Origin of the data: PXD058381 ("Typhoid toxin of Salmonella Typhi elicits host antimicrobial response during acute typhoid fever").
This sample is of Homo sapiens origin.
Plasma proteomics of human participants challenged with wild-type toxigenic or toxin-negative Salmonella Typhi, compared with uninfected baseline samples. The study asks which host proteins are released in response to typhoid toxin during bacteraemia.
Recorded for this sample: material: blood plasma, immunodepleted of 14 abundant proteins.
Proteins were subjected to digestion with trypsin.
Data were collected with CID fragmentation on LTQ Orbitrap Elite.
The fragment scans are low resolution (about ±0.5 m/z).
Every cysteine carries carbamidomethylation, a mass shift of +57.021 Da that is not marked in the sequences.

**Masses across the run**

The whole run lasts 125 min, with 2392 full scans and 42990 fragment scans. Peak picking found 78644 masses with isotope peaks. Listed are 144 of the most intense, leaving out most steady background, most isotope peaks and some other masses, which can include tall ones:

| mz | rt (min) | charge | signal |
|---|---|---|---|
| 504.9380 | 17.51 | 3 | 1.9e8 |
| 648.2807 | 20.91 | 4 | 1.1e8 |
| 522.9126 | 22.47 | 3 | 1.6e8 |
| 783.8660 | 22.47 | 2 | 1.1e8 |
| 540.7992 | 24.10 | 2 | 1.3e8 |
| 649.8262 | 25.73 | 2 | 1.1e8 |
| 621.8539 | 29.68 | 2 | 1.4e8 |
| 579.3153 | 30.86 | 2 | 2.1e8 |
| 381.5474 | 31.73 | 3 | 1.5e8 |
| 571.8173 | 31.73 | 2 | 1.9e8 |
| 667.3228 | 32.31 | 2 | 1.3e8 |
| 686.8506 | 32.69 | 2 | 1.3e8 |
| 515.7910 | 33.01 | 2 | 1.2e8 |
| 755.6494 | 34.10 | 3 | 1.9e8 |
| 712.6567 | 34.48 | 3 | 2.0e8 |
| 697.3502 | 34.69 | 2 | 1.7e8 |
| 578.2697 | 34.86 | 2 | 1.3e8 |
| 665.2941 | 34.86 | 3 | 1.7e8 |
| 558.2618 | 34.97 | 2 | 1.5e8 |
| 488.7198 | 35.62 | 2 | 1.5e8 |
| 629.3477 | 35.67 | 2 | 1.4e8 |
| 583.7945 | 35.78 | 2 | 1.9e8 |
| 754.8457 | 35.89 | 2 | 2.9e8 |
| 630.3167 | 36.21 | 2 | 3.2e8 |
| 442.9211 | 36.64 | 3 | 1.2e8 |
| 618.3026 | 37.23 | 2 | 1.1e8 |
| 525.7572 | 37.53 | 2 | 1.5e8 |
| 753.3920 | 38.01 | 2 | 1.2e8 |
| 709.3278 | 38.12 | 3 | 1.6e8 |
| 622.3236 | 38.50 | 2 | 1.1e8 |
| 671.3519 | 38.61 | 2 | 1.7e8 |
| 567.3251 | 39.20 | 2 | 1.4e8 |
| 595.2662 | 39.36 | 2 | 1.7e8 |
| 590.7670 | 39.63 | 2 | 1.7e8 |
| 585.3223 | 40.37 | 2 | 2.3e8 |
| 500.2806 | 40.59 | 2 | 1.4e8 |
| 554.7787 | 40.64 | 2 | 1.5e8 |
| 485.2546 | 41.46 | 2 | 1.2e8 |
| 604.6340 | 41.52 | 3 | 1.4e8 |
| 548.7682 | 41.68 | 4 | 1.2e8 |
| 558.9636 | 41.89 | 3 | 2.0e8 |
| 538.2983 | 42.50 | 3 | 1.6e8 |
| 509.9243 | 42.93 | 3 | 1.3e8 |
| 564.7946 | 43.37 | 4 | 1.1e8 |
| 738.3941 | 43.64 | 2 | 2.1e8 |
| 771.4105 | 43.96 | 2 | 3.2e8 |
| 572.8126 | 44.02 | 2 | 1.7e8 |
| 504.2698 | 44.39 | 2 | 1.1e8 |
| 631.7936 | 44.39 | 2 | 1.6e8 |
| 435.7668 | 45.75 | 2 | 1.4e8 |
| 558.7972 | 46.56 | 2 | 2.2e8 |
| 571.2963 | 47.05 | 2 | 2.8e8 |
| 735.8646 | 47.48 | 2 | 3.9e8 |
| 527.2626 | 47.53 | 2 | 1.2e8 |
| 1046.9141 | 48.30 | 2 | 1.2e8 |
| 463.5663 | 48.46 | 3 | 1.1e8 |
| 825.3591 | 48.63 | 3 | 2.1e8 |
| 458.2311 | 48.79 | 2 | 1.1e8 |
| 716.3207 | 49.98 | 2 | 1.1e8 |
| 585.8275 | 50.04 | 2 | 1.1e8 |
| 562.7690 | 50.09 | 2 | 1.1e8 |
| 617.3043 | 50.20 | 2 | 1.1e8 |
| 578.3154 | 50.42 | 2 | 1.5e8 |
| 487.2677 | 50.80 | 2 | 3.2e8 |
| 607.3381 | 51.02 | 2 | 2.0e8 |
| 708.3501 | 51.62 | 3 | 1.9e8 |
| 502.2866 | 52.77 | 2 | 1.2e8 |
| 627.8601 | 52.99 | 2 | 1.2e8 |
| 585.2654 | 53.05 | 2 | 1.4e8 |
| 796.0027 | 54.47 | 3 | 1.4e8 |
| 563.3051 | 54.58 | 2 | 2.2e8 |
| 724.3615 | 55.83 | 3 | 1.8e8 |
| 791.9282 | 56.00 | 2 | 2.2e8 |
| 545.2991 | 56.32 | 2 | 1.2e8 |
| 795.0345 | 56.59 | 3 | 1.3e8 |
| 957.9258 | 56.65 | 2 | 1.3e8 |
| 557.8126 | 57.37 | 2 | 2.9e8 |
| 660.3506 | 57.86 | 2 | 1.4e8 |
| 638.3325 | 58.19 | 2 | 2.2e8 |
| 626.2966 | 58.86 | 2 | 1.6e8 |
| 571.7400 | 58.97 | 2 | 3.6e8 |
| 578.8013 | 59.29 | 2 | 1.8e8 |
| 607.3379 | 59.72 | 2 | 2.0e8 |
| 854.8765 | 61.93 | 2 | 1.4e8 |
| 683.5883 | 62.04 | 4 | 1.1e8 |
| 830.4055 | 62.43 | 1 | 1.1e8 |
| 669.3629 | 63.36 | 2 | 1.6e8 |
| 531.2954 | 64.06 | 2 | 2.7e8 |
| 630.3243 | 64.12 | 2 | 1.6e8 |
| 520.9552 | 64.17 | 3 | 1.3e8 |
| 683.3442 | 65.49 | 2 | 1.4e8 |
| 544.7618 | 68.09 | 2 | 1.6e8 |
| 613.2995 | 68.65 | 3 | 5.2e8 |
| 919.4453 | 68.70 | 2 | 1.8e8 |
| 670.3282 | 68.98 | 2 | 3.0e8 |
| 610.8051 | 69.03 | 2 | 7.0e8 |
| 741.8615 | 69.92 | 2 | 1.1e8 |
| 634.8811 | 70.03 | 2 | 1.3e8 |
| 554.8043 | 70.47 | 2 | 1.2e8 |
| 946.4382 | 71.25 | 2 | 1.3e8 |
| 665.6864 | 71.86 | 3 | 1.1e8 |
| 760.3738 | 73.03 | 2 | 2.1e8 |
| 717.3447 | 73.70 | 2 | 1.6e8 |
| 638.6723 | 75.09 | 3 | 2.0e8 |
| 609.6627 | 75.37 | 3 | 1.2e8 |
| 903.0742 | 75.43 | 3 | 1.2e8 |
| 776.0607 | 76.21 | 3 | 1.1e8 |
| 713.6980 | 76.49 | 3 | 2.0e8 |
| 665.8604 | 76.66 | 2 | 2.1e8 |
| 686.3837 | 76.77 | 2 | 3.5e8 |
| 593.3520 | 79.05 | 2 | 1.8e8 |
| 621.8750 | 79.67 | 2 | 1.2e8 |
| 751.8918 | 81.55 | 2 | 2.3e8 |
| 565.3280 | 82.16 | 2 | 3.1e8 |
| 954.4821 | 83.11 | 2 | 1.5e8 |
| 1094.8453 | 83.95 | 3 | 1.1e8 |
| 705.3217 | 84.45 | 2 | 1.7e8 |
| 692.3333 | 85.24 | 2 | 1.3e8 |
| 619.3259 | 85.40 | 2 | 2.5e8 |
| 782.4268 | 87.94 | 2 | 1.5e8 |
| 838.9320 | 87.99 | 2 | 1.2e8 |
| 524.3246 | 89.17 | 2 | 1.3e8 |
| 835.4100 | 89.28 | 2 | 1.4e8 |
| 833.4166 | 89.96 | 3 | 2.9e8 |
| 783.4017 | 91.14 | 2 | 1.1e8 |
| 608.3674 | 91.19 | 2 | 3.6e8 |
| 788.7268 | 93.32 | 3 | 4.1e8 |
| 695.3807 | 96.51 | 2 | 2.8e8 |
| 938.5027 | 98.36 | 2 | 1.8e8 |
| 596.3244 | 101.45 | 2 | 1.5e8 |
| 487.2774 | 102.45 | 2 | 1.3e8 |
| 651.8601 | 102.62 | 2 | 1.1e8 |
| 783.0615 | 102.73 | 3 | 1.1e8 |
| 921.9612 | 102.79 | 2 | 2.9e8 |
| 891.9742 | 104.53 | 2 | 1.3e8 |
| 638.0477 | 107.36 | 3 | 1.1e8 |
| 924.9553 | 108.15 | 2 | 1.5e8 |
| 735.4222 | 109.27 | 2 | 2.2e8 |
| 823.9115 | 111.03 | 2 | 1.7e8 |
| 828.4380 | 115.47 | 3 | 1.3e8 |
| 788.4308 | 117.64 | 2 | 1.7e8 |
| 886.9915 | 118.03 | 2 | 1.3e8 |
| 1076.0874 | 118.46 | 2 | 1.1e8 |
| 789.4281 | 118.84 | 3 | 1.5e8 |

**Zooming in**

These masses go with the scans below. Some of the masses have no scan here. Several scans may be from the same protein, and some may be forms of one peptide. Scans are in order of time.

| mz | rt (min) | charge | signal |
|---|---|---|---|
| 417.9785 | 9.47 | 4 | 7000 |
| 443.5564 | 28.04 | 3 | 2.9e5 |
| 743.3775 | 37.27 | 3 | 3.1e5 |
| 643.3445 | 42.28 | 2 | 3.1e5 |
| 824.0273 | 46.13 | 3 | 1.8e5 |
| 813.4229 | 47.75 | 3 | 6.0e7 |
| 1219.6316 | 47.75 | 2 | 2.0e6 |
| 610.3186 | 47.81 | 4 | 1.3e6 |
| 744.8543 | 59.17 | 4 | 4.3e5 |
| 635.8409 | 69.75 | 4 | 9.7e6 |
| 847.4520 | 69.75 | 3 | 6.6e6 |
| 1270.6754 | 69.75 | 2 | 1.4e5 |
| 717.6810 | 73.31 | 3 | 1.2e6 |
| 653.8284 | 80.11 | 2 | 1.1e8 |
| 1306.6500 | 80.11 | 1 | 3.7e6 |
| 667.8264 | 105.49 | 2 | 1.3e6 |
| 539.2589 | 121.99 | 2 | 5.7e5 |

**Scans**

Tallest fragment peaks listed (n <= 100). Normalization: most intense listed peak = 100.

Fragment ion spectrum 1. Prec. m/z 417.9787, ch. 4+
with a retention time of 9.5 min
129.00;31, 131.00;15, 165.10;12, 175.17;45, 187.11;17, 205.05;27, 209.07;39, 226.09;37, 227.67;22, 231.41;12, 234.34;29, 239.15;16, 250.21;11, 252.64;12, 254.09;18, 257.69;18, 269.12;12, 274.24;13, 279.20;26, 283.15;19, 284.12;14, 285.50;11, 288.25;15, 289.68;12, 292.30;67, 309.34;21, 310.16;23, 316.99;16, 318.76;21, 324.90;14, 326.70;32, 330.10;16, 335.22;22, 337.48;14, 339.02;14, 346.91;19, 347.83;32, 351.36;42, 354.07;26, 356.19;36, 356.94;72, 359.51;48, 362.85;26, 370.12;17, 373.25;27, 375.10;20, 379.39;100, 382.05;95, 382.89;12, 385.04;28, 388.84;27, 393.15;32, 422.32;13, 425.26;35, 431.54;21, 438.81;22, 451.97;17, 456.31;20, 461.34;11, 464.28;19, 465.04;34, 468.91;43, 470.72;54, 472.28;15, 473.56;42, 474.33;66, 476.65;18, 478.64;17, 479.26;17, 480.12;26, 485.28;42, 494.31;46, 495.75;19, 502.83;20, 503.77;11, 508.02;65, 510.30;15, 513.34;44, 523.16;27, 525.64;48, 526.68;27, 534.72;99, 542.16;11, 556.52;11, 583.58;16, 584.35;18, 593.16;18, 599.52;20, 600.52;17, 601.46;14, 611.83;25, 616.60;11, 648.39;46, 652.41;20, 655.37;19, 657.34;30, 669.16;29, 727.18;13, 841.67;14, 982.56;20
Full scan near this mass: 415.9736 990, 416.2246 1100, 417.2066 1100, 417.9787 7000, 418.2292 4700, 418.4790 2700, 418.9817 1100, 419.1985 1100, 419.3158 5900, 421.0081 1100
Likeliest peptide: GGKIEVQLKN(deam)EHTSK, fair, 80% / GGKIEVQ(deam)LKNEHTSK, speculative, 15%
Interpreted peaks, taking the likeliest candidate: 335.22 is y(3) | 356.19 is b(4) | 356.94 is b(7)²⁺ | 472.28 is y(4) | 485.28 is b(5) | 534.72 is b(10)²⁺ | 593.16 is y(10)²⁺ | 599.52 is b(11)²⁺ | 657.34 is y(11)²⁺

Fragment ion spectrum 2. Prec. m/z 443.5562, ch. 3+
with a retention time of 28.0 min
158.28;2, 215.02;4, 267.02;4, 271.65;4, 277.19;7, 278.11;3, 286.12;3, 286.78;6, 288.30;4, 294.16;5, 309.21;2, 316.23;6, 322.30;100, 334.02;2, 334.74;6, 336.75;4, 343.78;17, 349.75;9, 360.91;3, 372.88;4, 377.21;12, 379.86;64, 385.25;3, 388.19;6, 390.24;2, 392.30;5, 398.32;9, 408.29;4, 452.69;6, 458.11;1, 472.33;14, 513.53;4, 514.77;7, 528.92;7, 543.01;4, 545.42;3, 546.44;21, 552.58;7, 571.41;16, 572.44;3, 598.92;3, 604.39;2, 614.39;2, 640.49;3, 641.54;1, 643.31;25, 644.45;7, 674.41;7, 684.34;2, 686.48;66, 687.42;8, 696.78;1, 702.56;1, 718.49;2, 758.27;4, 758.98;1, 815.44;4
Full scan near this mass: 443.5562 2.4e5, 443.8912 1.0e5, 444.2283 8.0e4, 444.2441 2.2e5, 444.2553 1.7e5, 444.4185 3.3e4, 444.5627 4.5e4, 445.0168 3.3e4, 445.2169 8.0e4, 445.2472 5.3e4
Likeliest peptide: SVGAQKDTYTMK, speculative, 25%
Interpreted peaks: 322.30 is y(5)²⁺ | 343.78 is b(7)²⁺ | 379.86 is y(6)²⁺ | 571.41 is b(6) | 572.44 is b(6) isotope | 643.31 is y(5) | 644.45 is y(5) isotope | 686.48 is b(7) | 687.42 is b(7) isotope | 758.27 is y(6)

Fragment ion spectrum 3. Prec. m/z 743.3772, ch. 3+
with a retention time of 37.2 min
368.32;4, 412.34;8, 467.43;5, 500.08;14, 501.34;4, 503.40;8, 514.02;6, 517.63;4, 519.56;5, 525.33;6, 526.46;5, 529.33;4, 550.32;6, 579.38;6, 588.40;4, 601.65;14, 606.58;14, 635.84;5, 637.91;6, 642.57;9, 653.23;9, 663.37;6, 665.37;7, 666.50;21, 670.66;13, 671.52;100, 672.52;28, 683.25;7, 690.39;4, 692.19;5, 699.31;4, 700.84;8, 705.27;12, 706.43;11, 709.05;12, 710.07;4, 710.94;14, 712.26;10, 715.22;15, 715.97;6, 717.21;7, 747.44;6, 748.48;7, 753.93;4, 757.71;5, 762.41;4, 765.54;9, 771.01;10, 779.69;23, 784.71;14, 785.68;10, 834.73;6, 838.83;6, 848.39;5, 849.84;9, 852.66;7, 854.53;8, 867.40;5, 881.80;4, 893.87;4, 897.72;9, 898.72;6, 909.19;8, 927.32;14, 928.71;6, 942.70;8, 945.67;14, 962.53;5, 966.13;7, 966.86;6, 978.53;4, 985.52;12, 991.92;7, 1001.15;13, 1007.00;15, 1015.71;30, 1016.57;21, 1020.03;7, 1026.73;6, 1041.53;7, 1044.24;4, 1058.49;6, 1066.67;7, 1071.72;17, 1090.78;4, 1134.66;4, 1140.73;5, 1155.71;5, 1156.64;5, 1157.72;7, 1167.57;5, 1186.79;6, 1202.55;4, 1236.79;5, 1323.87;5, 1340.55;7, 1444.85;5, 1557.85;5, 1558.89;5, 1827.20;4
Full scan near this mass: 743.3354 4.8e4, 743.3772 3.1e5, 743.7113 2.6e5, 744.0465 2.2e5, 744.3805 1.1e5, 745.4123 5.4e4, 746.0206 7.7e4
Likeliest peptide: PTTTCQQQKEELLPAQDIK, firm, 99%
Interpreted peaks: 503.40 is y(4) | 514.02 is y(9)²⁺ | 642.57 is y(11)²⁺ | 666.50 is b(11)²⁺ | 671.52 is y(6) | 672.52 is y(6) isotope | 779.69 is b(13)²⁺ | 784.71 is y(7) | 834.73 is y(14)²⁺ | 897.72 is y(8) | 898.72 is y(8) isotope | 945.67 is b(8) | 1015.71 is y(17)²⁺ | 1026.73 is y(9) | 1155.71 is y(10) | 1444.85 is b(12) | 1557.85 is b(13) | 1558.89 is b(13) isotope

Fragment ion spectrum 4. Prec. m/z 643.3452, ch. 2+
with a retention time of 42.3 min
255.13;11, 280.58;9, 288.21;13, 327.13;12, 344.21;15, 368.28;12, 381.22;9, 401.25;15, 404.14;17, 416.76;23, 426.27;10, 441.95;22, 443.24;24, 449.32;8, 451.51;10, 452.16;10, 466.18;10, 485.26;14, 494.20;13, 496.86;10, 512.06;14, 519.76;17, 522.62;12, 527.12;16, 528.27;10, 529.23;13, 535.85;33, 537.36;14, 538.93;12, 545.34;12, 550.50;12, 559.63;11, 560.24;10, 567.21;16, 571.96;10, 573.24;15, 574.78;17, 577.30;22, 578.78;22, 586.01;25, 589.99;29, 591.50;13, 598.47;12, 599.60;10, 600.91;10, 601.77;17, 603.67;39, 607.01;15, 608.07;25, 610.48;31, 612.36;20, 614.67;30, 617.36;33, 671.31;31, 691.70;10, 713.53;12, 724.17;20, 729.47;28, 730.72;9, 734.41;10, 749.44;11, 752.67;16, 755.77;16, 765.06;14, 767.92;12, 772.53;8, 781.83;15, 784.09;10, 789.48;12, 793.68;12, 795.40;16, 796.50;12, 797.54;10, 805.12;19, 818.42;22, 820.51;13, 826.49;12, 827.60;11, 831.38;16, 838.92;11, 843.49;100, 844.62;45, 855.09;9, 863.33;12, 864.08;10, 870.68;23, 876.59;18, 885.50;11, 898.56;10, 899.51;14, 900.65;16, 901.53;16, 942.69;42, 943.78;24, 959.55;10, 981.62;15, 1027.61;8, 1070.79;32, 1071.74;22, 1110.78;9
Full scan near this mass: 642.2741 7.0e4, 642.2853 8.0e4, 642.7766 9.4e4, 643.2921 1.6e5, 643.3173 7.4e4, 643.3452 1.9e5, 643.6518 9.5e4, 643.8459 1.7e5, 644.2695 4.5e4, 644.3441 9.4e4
Likeliest peptide: TNQVNS(fo)GGVLLR, good, 85%
Interpreted peaks: 288.21 is y(2) | 344.21 is b(3) | 401.25 is y(3) | 426.27 is b(4)-NH3 | 443.24 is b(4) | 535.85 is y(10)²⁺ | 614.67 is y(6) | 729.47 is b(7) or y(7) | 843.49 is y(8) | 844.62 is y(8) isotope | 885.50 is b(9) | 942.69 is y(9) | 943.78 is y(9) isotope | 981.62 is b(10)-NH3 | 1070.79 is y(10) | 1071.74 is y(10) isotope

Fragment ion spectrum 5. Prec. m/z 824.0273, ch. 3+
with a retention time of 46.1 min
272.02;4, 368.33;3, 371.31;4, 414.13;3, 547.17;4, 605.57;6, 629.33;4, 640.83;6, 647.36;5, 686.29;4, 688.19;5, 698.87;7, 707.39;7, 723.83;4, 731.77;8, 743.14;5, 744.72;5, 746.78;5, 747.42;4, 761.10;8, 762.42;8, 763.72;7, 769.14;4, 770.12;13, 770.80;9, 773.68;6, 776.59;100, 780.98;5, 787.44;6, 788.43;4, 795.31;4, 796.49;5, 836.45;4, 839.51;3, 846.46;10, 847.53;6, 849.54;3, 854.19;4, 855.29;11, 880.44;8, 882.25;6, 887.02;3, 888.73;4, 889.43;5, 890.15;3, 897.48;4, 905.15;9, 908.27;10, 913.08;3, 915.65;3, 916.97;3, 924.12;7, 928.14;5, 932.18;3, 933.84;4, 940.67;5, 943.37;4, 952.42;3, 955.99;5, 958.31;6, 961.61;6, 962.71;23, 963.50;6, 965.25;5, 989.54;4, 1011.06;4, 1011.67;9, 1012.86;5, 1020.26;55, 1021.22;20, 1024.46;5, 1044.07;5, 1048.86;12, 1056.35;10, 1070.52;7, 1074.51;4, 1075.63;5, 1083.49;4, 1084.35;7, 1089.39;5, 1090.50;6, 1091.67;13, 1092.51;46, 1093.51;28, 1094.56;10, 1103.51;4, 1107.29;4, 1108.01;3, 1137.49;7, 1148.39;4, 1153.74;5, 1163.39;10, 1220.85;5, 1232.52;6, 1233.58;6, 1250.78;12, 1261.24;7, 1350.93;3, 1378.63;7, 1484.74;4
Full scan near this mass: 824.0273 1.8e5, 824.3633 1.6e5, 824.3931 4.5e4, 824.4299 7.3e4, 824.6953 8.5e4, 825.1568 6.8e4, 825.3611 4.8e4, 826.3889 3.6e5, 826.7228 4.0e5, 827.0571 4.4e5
Likeliest peptide: (fo)-DCKDVDECSLKPSICGTAVCK, good, 85%
Interpreted peaks: 414.13 is b(3)-H2O | 547.17 is b(4) | 761.10 is b(6) | 776.59 is y(20)³⁺ | 795.31 is y(7) | 846.46 is y(15)-H2O²⁺ | 855.29 is y(15)²⁺ | 908.27 is y(8) | 913.08 is y(16)²⁺ | 962.71 is y(17)²⁺ | 1020.26 is y(18)²⁺ | 1092.51 is y(10) | 1093.51 is y(10) isotope | 1137.49 is b(9) | 1378.63 is b(11)

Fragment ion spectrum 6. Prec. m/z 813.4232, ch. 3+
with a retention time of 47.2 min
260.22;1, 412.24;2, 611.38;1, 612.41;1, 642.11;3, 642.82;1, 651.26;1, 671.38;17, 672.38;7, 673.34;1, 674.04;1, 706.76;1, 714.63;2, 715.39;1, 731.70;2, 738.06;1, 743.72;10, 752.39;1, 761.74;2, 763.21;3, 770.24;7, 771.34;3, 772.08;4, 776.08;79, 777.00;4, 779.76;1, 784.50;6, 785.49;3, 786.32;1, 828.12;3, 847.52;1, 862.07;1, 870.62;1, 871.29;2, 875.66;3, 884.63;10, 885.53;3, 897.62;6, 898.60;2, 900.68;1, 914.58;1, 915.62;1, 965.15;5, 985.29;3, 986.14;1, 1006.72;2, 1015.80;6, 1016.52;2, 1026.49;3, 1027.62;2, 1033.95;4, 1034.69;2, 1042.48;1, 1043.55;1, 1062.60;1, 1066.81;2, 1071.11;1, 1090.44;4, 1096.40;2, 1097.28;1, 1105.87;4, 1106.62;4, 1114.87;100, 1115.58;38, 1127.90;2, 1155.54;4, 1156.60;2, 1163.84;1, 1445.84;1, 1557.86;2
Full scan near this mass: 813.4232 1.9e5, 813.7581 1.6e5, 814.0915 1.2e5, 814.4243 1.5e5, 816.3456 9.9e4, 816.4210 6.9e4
Against scan 3, this peptide measures about 210.14 Da heavier. Recurring here: that scan's y(6), y(7), y(8), y(9) and y(17)²⁺. Shifted by that mass, divided by the ion's charge: scan 3's b(13)²⁺ to 884.63 (b(15)²⁺ here).
Likeliest peptide: LPPTTTCQQQKEELLPAQDIK, firm, 99%
Interpreted peaks: 671.38 is y(6) | 672.38 is y(6) isotope | 743.72 is y(19)³⁺ | 776.08 is y(20)³⁺ | 784.50 is y(7) | 785.49 is y(7) isotope | 828.12 is b(14)²⁺ | 875.66 is b(15)-H2O²⁺ | 884.63 is b(15)²⁺ | 897.62 is y(8) | 898.60 is y(8) isotope | 965.15 is y(16)²⁺ | 1015.80 is y(17)²⁺ | 1026.49 is y(9) | 1114.87 is y(19)²⁺

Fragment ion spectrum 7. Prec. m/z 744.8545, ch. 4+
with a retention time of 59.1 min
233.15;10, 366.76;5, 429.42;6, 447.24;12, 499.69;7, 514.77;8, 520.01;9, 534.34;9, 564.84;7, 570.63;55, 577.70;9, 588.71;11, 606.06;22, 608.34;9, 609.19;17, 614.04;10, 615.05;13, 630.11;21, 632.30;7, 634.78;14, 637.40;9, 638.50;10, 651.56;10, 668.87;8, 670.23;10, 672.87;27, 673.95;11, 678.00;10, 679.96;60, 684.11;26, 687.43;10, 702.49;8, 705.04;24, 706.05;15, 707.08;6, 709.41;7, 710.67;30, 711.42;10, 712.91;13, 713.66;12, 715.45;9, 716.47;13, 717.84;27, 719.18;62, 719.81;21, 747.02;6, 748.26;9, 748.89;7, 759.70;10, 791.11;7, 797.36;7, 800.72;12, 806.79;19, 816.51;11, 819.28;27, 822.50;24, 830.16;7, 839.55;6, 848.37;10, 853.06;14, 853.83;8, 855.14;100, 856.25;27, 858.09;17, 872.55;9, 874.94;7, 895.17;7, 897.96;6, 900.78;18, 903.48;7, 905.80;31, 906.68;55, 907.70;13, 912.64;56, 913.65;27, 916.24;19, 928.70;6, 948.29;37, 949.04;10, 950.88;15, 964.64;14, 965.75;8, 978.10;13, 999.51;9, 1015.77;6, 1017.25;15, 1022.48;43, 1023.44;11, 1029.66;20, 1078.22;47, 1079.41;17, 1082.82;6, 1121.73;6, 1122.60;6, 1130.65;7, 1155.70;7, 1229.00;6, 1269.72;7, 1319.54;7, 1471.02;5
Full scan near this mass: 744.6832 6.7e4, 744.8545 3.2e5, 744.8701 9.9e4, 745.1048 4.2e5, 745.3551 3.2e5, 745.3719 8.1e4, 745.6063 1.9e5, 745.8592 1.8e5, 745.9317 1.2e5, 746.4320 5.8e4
Likeliest peptide: FLCTGGVSPYADPN(deam)TCRGDSGGPLIVHK, good, 90% / FLCTGGVSPYADPNTCR(cit)GDSGGPLIVHK, speculative, 5%
Interpreted peaks, taking the likeliest candidate: 233.15 is a(2) | 499.69 is y(14)³⁺ | 570.63 is y(16)³⁺ | 719.18 is y(20)³⁺ | 748.89 is y(14)²⁺ | 797.36 is y(15)-H2O²⁺ | 806.79 is y(15)²⁺ | 819.28 is y(24)³⁺ | 822.50 is b(8) | 853.06 is y(25)³⁺ | 855.14 is y(16)²⁺ | 903.48 is y(17)-H2O²⁺ | 912.64 is y(17)²⁺ | 948.29 is y(18)²⁺ | 978.10 is b(18)²⁺ | 1022.48 is y(10) | 1023.44 is y(10) isotope | 1029.66 is y(19)²⁺ | 1078.22 is y(20)²⁺ | 1121.73 is y(21)²⁺ | 1269.72 is y(25)-H2O²⁺

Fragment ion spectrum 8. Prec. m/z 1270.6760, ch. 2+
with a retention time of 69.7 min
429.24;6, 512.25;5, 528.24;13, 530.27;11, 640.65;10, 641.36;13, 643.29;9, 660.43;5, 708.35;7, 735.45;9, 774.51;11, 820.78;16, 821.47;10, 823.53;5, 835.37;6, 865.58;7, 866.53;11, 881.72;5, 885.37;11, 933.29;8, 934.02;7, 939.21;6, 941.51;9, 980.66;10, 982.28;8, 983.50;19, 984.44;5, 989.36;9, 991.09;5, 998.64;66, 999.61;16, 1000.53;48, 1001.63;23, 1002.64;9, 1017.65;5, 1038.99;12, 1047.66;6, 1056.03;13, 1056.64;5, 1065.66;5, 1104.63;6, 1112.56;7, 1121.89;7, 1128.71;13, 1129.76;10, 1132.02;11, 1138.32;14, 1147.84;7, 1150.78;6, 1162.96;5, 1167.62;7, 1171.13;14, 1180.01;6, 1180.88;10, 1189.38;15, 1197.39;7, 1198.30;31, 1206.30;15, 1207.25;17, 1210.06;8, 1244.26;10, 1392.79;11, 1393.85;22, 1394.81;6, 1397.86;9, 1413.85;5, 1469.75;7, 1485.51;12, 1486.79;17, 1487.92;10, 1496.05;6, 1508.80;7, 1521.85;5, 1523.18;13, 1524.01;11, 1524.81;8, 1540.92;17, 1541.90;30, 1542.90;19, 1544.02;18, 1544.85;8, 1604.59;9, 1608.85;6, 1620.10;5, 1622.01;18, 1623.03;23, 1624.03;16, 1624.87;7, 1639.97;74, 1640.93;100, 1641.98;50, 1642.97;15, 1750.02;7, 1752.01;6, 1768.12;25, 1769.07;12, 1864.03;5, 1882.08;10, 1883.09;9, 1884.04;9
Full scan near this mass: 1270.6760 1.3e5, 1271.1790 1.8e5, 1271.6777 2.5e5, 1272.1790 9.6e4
Likeliest peptide: EAVMDINKPGPLFKPENGLLETK, firm, 99%
Interpreted peaks: 528.24 is b(5)-H2O | 641.36 is b(6)-H2O | 660.43 is y(6) | 774.51 is y(7) | 820.78 is y(15)²⁺ | 980.66 is b(9)-H2O | 983.50 is y(9)-NH3 | 984.44 is y(9)-NH3 isotope | 998.64 is b(9) | 999.61 is b(9) isotope | 1000.53 is y(9) | 1001.63 is y(9) isotope | 1128.71 is y(10) | 1129.76 is y(10) isotope | 1206.30 is y(22)²⁺ | 1540.92 is b(14) | 1542.90 is y(14) | 1544.02 is y(14) isotope | 1622.01 is y(15)-H2O | 1639.97 is y(15) | 1768.12 is y(16) | 1769.07 is y(16) isotope | 1882.08 is y(17) | 1883.09 is y(17) isotope

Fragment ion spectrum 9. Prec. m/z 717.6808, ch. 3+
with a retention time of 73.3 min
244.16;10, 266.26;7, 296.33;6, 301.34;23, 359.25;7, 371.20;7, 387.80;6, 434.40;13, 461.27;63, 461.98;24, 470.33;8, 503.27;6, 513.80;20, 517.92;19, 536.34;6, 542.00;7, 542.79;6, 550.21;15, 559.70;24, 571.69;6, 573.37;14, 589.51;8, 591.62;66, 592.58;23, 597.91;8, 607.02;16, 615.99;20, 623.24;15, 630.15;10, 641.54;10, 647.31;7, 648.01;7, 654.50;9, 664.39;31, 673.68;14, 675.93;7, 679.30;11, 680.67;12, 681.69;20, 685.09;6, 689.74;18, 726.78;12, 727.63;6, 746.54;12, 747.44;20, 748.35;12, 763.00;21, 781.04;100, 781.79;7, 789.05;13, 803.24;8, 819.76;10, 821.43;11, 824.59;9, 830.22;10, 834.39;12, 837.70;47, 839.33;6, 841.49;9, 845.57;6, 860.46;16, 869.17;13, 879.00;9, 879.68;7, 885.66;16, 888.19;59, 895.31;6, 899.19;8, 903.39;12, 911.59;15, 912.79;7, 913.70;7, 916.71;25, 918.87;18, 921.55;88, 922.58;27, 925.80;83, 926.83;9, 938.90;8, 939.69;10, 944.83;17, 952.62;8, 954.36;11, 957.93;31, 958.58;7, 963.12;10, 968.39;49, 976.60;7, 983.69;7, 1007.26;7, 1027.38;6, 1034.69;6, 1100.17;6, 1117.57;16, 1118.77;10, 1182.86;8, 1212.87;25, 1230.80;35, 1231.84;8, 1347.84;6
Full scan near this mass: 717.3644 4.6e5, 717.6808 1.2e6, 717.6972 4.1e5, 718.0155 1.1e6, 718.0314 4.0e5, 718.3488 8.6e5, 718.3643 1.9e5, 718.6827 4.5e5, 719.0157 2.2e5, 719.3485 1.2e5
Likeliest peptide: (fo)-YGQTIRPICLPCTEGTTR, fair, 75%
Interpreted peaks: 434.40 is y(4) | 461.27 is b(4)-NH3 or y(8)²⁺ | 517.92 is y(9)²⁺ | 559.70 is b(9)²⁺ | 573.37 is b(5)-H2O | 591.62 is b(5) | 592.58 is b(5) isotope | 597.91 is y(10)²⁺ | 607.02 is b(10)-H2O²⁺ | 615.99 is b(10)²⁺ | 664.39 is y(6) | 747.44 is b(6) | 748.35 is b(6) isotope | 781.04 is y(13)²⁺ | 824.59 is y(7) | 837.70 is y(14)²⁺ | 879.00 is b(15)-H2O²⁺ or y(15)-H2O²⁺ | 888.19 is y(15)²⁺ or b(15)²⁺ | 921.55 is y(8) | 922.58 is y(8) isotope | 938.90 is b(16)²⁺ | 939.69 is b(8)-H2O | 957.93 is b(8) | 1034.69 is y(9) | 1117.57 is b(9) | 1118.77 is b(9) isotope | 1230.80 is b(10) | 1231.84 is b(10) isotope

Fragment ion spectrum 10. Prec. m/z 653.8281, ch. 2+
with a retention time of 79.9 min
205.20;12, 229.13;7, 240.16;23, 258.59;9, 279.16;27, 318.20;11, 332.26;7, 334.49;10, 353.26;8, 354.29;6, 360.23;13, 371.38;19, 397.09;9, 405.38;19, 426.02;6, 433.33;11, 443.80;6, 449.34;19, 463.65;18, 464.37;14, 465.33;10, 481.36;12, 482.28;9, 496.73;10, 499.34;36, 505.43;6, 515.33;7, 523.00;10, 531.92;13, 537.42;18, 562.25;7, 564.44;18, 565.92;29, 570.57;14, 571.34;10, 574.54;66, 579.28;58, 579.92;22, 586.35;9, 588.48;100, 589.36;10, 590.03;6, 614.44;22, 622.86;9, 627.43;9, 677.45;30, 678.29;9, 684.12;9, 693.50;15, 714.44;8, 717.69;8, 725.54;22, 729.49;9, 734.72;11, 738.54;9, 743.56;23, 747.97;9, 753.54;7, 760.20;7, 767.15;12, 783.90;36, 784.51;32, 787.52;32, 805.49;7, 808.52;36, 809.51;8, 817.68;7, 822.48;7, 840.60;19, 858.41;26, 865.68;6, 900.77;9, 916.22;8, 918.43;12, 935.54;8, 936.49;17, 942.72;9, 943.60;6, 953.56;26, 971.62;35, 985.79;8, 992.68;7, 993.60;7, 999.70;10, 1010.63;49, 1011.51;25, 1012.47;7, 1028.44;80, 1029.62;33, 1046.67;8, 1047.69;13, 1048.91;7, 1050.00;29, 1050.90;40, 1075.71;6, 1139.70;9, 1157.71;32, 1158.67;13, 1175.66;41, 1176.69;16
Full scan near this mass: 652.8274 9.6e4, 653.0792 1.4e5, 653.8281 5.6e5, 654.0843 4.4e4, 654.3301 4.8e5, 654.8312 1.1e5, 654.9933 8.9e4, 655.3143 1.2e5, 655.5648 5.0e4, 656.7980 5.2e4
Likeliest peptide: EKLQDEDLGFL, firm, 99%
Interpreted peaks: 240.16 is b(2)-H2O | 279.16 is y(2) | 318.20 is y(3)-H2O | 353.26 is b(3)-H2O | 371.38 is b(3) | 449.34 is y(4) | 481.36 is b(4)-H2O | 499.34 is b(4) | 564.44 is y(5) | 588.48 is b(10)²⁺ | 614.44 is b(5) | 693.50 is y(6) | 743.56 is b(6) | 808.52 is y(7) | 809.51 is y(7) isotope | 858.41 is b(7) | 936.49 is y(8) | 953.56 is b(8)-H2O | 971.62 is b(8) | 1010.63 is b(9)-H2O | 1028.44 is b(9) | 1029.62 is b(9) isotope | 1157.71 is b(10)-H2O | 1175.66 is b(10) | 1176.69 is b(10) isotope

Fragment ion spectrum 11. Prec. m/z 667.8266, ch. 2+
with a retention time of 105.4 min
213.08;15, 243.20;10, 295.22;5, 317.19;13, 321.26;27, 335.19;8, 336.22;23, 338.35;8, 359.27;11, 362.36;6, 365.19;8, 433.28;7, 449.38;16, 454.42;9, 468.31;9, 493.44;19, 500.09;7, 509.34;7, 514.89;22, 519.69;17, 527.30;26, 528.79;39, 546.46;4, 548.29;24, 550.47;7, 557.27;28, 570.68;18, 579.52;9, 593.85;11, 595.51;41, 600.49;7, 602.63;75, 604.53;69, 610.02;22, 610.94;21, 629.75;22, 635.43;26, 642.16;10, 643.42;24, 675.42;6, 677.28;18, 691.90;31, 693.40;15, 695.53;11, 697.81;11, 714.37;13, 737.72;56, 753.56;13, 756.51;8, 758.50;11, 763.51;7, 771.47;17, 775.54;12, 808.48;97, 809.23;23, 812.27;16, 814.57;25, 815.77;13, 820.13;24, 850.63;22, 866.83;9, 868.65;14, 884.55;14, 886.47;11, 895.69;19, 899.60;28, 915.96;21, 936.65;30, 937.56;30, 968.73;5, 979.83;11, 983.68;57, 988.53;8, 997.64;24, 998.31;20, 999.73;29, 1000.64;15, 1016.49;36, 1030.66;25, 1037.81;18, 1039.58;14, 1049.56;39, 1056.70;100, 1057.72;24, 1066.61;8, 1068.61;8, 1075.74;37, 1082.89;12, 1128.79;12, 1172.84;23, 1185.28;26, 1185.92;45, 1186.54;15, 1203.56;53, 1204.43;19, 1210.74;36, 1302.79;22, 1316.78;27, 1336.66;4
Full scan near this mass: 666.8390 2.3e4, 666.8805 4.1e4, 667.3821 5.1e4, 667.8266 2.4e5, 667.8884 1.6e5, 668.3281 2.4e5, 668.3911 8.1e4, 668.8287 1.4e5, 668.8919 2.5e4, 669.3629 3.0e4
Compared with scan 10, the neutral mass is about 28.00 Da heavier. The peaks in common include that scan's y(4), y(6), y(7) and y(8). Moved by the same mass: scan 10's b(4) to 527.30, b(6) to 771.47, b(7) to 886.47, b(8) to 999.73, b(9) to 1056.70.
Likeliest peptide: (fo)-EKLQDEDLGFL, fair, 80% / EK(fo)LQDEDLGFL, speculative, 5%
Interpreted peaks, taking the likeliest candidate: 336.22 is y(3) | 449.38 is y(4) | 509.34 is b(4)-H2O | 527.30 is b(4) | 528.79 is b(9)²⁺ | 546.46 is y(5)-H2O | 602.63 is b(10)²⁺ | 675.42 is y(6)-H2O | 693.40 is y(6) | 771.47 is b(6) | 808.48 is y(7) | 886.47 is b(7) | 936.65 is y(8) | 999.73 is b(8) | 1000.64 is b(8) isotope | 1039.58 is b(9)-NH3 | 1049.56 is y(9) | 1056.70 is b(9) | 1057.72 is b(9) isotope | 1186.54 is b(10)-NH3 | 1203.56 is b(10) | 1204.43 is b(10) isotope

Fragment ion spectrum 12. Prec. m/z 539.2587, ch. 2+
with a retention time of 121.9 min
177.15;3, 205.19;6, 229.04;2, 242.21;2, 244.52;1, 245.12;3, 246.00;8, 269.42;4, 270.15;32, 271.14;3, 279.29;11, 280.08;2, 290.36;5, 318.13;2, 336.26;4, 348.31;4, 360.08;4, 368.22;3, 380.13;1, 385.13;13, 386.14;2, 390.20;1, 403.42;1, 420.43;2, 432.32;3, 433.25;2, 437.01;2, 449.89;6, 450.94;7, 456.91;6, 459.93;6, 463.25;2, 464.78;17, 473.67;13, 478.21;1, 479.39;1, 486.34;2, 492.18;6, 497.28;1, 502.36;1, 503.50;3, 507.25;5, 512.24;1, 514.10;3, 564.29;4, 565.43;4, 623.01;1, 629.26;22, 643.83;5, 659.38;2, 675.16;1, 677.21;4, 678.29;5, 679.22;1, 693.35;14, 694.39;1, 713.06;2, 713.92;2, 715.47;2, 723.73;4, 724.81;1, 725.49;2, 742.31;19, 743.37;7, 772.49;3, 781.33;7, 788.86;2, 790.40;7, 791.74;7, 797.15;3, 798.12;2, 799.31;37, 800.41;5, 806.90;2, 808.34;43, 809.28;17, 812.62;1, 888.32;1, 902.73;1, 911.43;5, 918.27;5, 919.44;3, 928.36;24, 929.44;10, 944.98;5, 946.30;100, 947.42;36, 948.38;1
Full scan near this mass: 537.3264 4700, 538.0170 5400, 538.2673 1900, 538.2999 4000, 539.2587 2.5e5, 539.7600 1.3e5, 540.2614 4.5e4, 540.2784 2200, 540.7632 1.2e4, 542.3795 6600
Against scan 10, this peptide measures about 229.14 Da lighter. Recurring here: that scan's y(2), y(5), y(6) and y(7). Shifted by that mass: that scan's b(4) to 270.15 (b(2) here), b(5) to 385.13 (b(3) here), b(6) to 514.10 (b(4) here), b(7) to 629.26 (b(5) here), b(8) to 742.31 (b(6) here).
Likeliest peptide: (fo)-LQDEDLGFL, fair, 80%
Interpreted peaks: 242.21 is a(2) | 270.15 is b(2) | 279.29 is y(2) | 336.26 is y(3) | 368.22 is b(3)-NH3 | 385.13 is b(3) | 386.14 is b(3) isotope | 514.10 is b(4) | 564.29 is y(5) | 629.26 is b(5) | 693.35 is y(6) | 694.39 is y(6) isotope | 742.31 is b(6) | 743.37 is b(6) isotope | 781.33 is b(7)-H2O | 790.40 is y(7)-H2O | 799.31 is b(7) | 800.41 is b(7) isotope | 808.34 is y(7) | 809.28 is y(7) isotope | 928.36 is b(8)-H2O | 929.44 is b(8)-H2O isotope | 946.30 is b(8) | 947.42 is b(8) isotope

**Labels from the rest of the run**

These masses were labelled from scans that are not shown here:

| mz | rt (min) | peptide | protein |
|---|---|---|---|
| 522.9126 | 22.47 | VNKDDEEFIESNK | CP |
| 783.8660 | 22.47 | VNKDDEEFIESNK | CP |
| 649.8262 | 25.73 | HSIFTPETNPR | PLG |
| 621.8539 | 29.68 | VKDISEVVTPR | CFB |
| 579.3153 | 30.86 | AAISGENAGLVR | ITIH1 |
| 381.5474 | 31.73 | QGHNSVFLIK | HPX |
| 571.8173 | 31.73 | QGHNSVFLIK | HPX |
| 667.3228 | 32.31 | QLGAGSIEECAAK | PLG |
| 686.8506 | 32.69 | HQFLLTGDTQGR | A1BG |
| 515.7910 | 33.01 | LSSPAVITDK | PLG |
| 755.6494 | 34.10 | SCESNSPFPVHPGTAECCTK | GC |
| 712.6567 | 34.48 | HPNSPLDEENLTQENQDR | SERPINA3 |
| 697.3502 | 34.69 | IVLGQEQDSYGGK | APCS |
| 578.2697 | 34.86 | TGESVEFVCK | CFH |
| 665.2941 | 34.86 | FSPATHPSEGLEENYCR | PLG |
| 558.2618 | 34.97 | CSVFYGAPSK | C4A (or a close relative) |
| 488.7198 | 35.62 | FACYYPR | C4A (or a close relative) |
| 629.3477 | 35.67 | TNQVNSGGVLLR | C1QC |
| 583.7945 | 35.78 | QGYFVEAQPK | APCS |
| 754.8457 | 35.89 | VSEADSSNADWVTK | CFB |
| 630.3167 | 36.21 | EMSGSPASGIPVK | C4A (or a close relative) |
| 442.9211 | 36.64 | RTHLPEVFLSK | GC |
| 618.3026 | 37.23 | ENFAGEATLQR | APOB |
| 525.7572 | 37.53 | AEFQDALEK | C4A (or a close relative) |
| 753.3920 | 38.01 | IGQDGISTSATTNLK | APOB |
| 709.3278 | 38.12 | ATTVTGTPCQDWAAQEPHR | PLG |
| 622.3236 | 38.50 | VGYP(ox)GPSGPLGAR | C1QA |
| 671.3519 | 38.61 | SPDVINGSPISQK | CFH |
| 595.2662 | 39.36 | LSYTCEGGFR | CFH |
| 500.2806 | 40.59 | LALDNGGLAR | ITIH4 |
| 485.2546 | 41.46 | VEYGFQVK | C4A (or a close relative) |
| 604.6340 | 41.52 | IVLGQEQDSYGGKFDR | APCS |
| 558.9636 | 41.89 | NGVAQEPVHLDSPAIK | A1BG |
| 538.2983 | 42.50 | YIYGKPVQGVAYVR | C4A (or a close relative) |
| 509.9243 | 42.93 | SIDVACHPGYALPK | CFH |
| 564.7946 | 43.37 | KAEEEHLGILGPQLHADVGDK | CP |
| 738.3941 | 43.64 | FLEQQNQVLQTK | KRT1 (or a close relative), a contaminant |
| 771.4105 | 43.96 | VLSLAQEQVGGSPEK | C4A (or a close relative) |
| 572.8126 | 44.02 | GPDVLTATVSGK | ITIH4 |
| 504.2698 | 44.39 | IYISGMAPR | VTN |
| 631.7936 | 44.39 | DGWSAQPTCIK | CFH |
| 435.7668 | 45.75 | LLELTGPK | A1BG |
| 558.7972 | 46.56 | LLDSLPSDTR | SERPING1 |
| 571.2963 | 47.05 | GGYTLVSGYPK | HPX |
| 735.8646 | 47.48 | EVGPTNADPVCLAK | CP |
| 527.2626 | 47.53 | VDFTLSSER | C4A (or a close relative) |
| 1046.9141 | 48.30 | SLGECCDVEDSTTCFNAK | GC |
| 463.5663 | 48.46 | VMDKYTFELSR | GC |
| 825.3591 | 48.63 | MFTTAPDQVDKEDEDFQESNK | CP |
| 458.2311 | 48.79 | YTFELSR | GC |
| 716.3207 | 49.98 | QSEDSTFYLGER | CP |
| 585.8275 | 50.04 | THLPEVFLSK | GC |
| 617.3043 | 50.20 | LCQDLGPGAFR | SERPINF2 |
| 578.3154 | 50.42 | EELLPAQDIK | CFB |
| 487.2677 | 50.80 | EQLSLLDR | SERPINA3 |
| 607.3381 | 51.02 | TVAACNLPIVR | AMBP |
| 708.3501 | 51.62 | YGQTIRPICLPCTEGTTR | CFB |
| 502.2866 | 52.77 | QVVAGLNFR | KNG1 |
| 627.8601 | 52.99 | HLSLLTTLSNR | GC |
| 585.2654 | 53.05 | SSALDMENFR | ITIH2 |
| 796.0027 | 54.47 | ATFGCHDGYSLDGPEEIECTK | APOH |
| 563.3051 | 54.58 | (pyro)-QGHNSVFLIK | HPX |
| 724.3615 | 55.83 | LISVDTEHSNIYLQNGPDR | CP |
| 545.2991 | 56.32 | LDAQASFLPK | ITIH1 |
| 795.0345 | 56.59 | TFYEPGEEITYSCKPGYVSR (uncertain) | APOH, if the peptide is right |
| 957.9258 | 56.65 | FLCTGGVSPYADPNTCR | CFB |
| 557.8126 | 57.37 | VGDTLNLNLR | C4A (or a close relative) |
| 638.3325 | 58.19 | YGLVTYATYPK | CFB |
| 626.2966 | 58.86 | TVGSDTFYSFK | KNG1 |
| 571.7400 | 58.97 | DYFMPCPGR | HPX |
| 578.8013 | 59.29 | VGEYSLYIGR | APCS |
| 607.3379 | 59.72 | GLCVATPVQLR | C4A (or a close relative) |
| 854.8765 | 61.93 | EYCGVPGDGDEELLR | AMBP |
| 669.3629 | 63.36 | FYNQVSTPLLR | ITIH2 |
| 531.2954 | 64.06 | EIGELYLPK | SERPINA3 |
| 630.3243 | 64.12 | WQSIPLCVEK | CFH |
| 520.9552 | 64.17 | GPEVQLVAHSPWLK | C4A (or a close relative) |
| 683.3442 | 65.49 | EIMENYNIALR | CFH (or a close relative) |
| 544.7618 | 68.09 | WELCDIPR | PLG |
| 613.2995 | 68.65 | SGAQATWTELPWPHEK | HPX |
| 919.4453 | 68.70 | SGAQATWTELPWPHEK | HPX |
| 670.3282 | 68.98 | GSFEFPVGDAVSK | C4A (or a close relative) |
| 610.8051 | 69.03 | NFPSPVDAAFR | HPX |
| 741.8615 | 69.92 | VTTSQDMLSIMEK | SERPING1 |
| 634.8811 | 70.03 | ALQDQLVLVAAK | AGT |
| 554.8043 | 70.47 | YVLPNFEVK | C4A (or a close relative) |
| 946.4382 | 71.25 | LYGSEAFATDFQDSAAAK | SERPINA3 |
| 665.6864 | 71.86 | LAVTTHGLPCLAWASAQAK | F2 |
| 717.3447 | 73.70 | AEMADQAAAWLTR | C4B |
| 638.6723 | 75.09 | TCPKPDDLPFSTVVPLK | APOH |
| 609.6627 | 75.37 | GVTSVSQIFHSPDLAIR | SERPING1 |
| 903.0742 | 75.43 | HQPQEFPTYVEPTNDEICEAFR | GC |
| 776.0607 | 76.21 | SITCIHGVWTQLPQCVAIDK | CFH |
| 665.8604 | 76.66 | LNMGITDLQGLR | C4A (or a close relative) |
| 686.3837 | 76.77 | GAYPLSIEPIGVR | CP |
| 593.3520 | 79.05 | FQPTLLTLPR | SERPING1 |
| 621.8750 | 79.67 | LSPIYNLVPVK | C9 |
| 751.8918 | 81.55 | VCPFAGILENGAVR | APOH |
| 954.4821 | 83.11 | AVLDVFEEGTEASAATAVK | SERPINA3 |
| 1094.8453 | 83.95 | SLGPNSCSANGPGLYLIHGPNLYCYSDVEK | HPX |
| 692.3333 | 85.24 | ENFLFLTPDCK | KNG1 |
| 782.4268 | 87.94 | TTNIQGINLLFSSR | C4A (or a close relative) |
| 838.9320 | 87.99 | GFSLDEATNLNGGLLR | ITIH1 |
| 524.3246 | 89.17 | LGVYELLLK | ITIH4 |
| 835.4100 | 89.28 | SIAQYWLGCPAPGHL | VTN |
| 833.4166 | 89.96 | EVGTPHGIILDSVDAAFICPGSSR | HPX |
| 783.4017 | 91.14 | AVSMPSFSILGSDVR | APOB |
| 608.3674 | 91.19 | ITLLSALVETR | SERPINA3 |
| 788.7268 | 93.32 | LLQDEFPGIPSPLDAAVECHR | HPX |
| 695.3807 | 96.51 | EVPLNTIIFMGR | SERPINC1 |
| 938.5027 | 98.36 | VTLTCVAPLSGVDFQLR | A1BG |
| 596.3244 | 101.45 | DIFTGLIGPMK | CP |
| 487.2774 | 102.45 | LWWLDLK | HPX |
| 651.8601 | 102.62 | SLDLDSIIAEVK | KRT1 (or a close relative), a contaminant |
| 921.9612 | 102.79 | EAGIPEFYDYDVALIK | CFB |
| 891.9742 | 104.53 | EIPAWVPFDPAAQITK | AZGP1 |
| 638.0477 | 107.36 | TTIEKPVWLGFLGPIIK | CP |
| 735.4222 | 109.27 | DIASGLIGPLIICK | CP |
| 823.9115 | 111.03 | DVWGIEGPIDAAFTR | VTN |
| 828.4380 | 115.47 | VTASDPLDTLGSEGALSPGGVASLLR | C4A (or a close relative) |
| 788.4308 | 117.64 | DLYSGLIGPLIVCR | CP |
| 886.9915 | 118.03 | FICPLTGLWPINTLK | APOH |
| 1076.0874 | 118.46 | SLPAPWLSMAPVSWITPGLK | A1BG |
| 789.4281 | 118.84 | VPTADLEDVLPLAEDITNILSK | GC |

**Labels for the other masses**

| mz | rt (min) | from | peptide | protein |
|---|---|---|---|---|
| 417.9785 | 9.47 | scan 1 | GGKIEVQLKN(deam)EHTSK (site uncertain) | PROS1 |
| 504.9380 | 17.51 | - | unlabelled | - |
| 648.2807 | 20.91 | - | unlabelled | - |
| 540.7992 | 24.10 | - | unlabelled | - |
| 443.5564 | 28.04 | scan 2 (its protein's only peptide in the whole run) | SVGAQKDTYTMK (only a guess) | MDM2, if the peptide is right (rests on one peptide) |
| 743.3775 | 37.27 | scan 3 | PTTTCQQQKEELLPAQDIK | CFB |
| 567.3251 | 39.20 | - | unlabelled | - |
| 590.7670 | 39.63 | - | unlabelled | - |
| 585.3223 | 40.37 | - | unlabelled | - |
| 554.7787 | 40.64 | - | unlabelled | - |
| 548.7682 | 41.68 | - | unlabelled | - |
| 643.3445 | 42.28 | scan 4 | TNQVNS(fo)GGVLLR | C1QC |
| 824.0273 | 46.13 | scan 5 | (fo)-DCKDVDECSLKPSICGTAVCK | PROS1 |
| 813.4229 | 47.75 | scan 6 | LPPTTTCQQQKEELLPAQDIK | CFB |
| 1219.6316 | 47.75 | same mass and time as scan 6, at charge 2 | LPPTTTCQQQKEELLPAQDIK | CFB |
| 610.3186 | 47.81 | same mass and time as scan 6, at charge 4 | LPPTTTCQQQKEELLPAQDIK | CFB |
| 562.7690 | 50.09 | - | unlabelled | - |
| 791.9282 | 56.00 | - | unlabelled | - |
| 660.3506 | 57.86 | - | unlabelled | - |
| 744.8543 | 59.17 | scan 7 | FLCTGGVSPYADPN(deam)TCRGDSGGPLIVHK (site uncertain) | CFB |
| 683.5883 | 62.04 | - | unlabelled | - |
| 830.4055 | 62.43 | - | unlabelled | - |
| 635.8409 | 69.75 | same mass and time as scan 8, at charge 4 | EAVMDINKPGPLFKPENGLLETK | PROS1 |
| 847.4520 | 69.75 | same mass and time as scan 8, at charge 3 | EAVMDINKPGPLFKPENGLLETK | PROS1 |
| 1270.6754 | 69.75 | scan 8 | EAVMDINKPGPLFKPENGLLETK | PROS1 |
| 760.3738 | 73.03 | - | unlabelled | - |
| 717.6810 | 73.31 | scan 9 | (fo)-YGQTIRPICLPCTEGTTR (uncertain) | CFB, if the peptide is right |
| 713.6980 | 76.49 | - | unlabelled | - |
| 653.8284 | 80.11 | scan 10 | EKLQDEDLGFL | CFB |
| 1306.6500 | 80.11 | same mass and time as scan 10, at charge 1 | EKLQDEDLGFL | CFB |
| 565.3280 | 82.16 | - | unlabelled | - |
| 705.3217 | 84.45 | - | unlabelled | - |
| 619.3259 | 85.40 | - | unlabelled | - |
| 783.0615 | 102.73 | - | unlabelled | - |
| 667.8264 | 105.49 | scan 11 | (fo)-EKLQDEDLGFL (site uncertain) | CFB |
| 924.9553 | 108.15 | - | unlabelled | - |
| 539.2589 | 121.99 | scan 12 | (fo)-LQDEDLGFL (uncertain) | CFB, if the peptide is right |

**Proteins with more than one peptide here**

- Scans 1, 5 and 8: 3 peptides of Vitamin K-dependent protein S (PROS1, P07225). These scans cover residues 198-218, 356-370 and 402-424 of its 676 residues.
- Scans 3, 6, 7, 10 and 11: 4 peptides of Complement factor B (CFB, P00751). These scans cover residues 609-629, 680-707 and 754-764 of its 764 residues. Scans 9 and 12 may belong here too.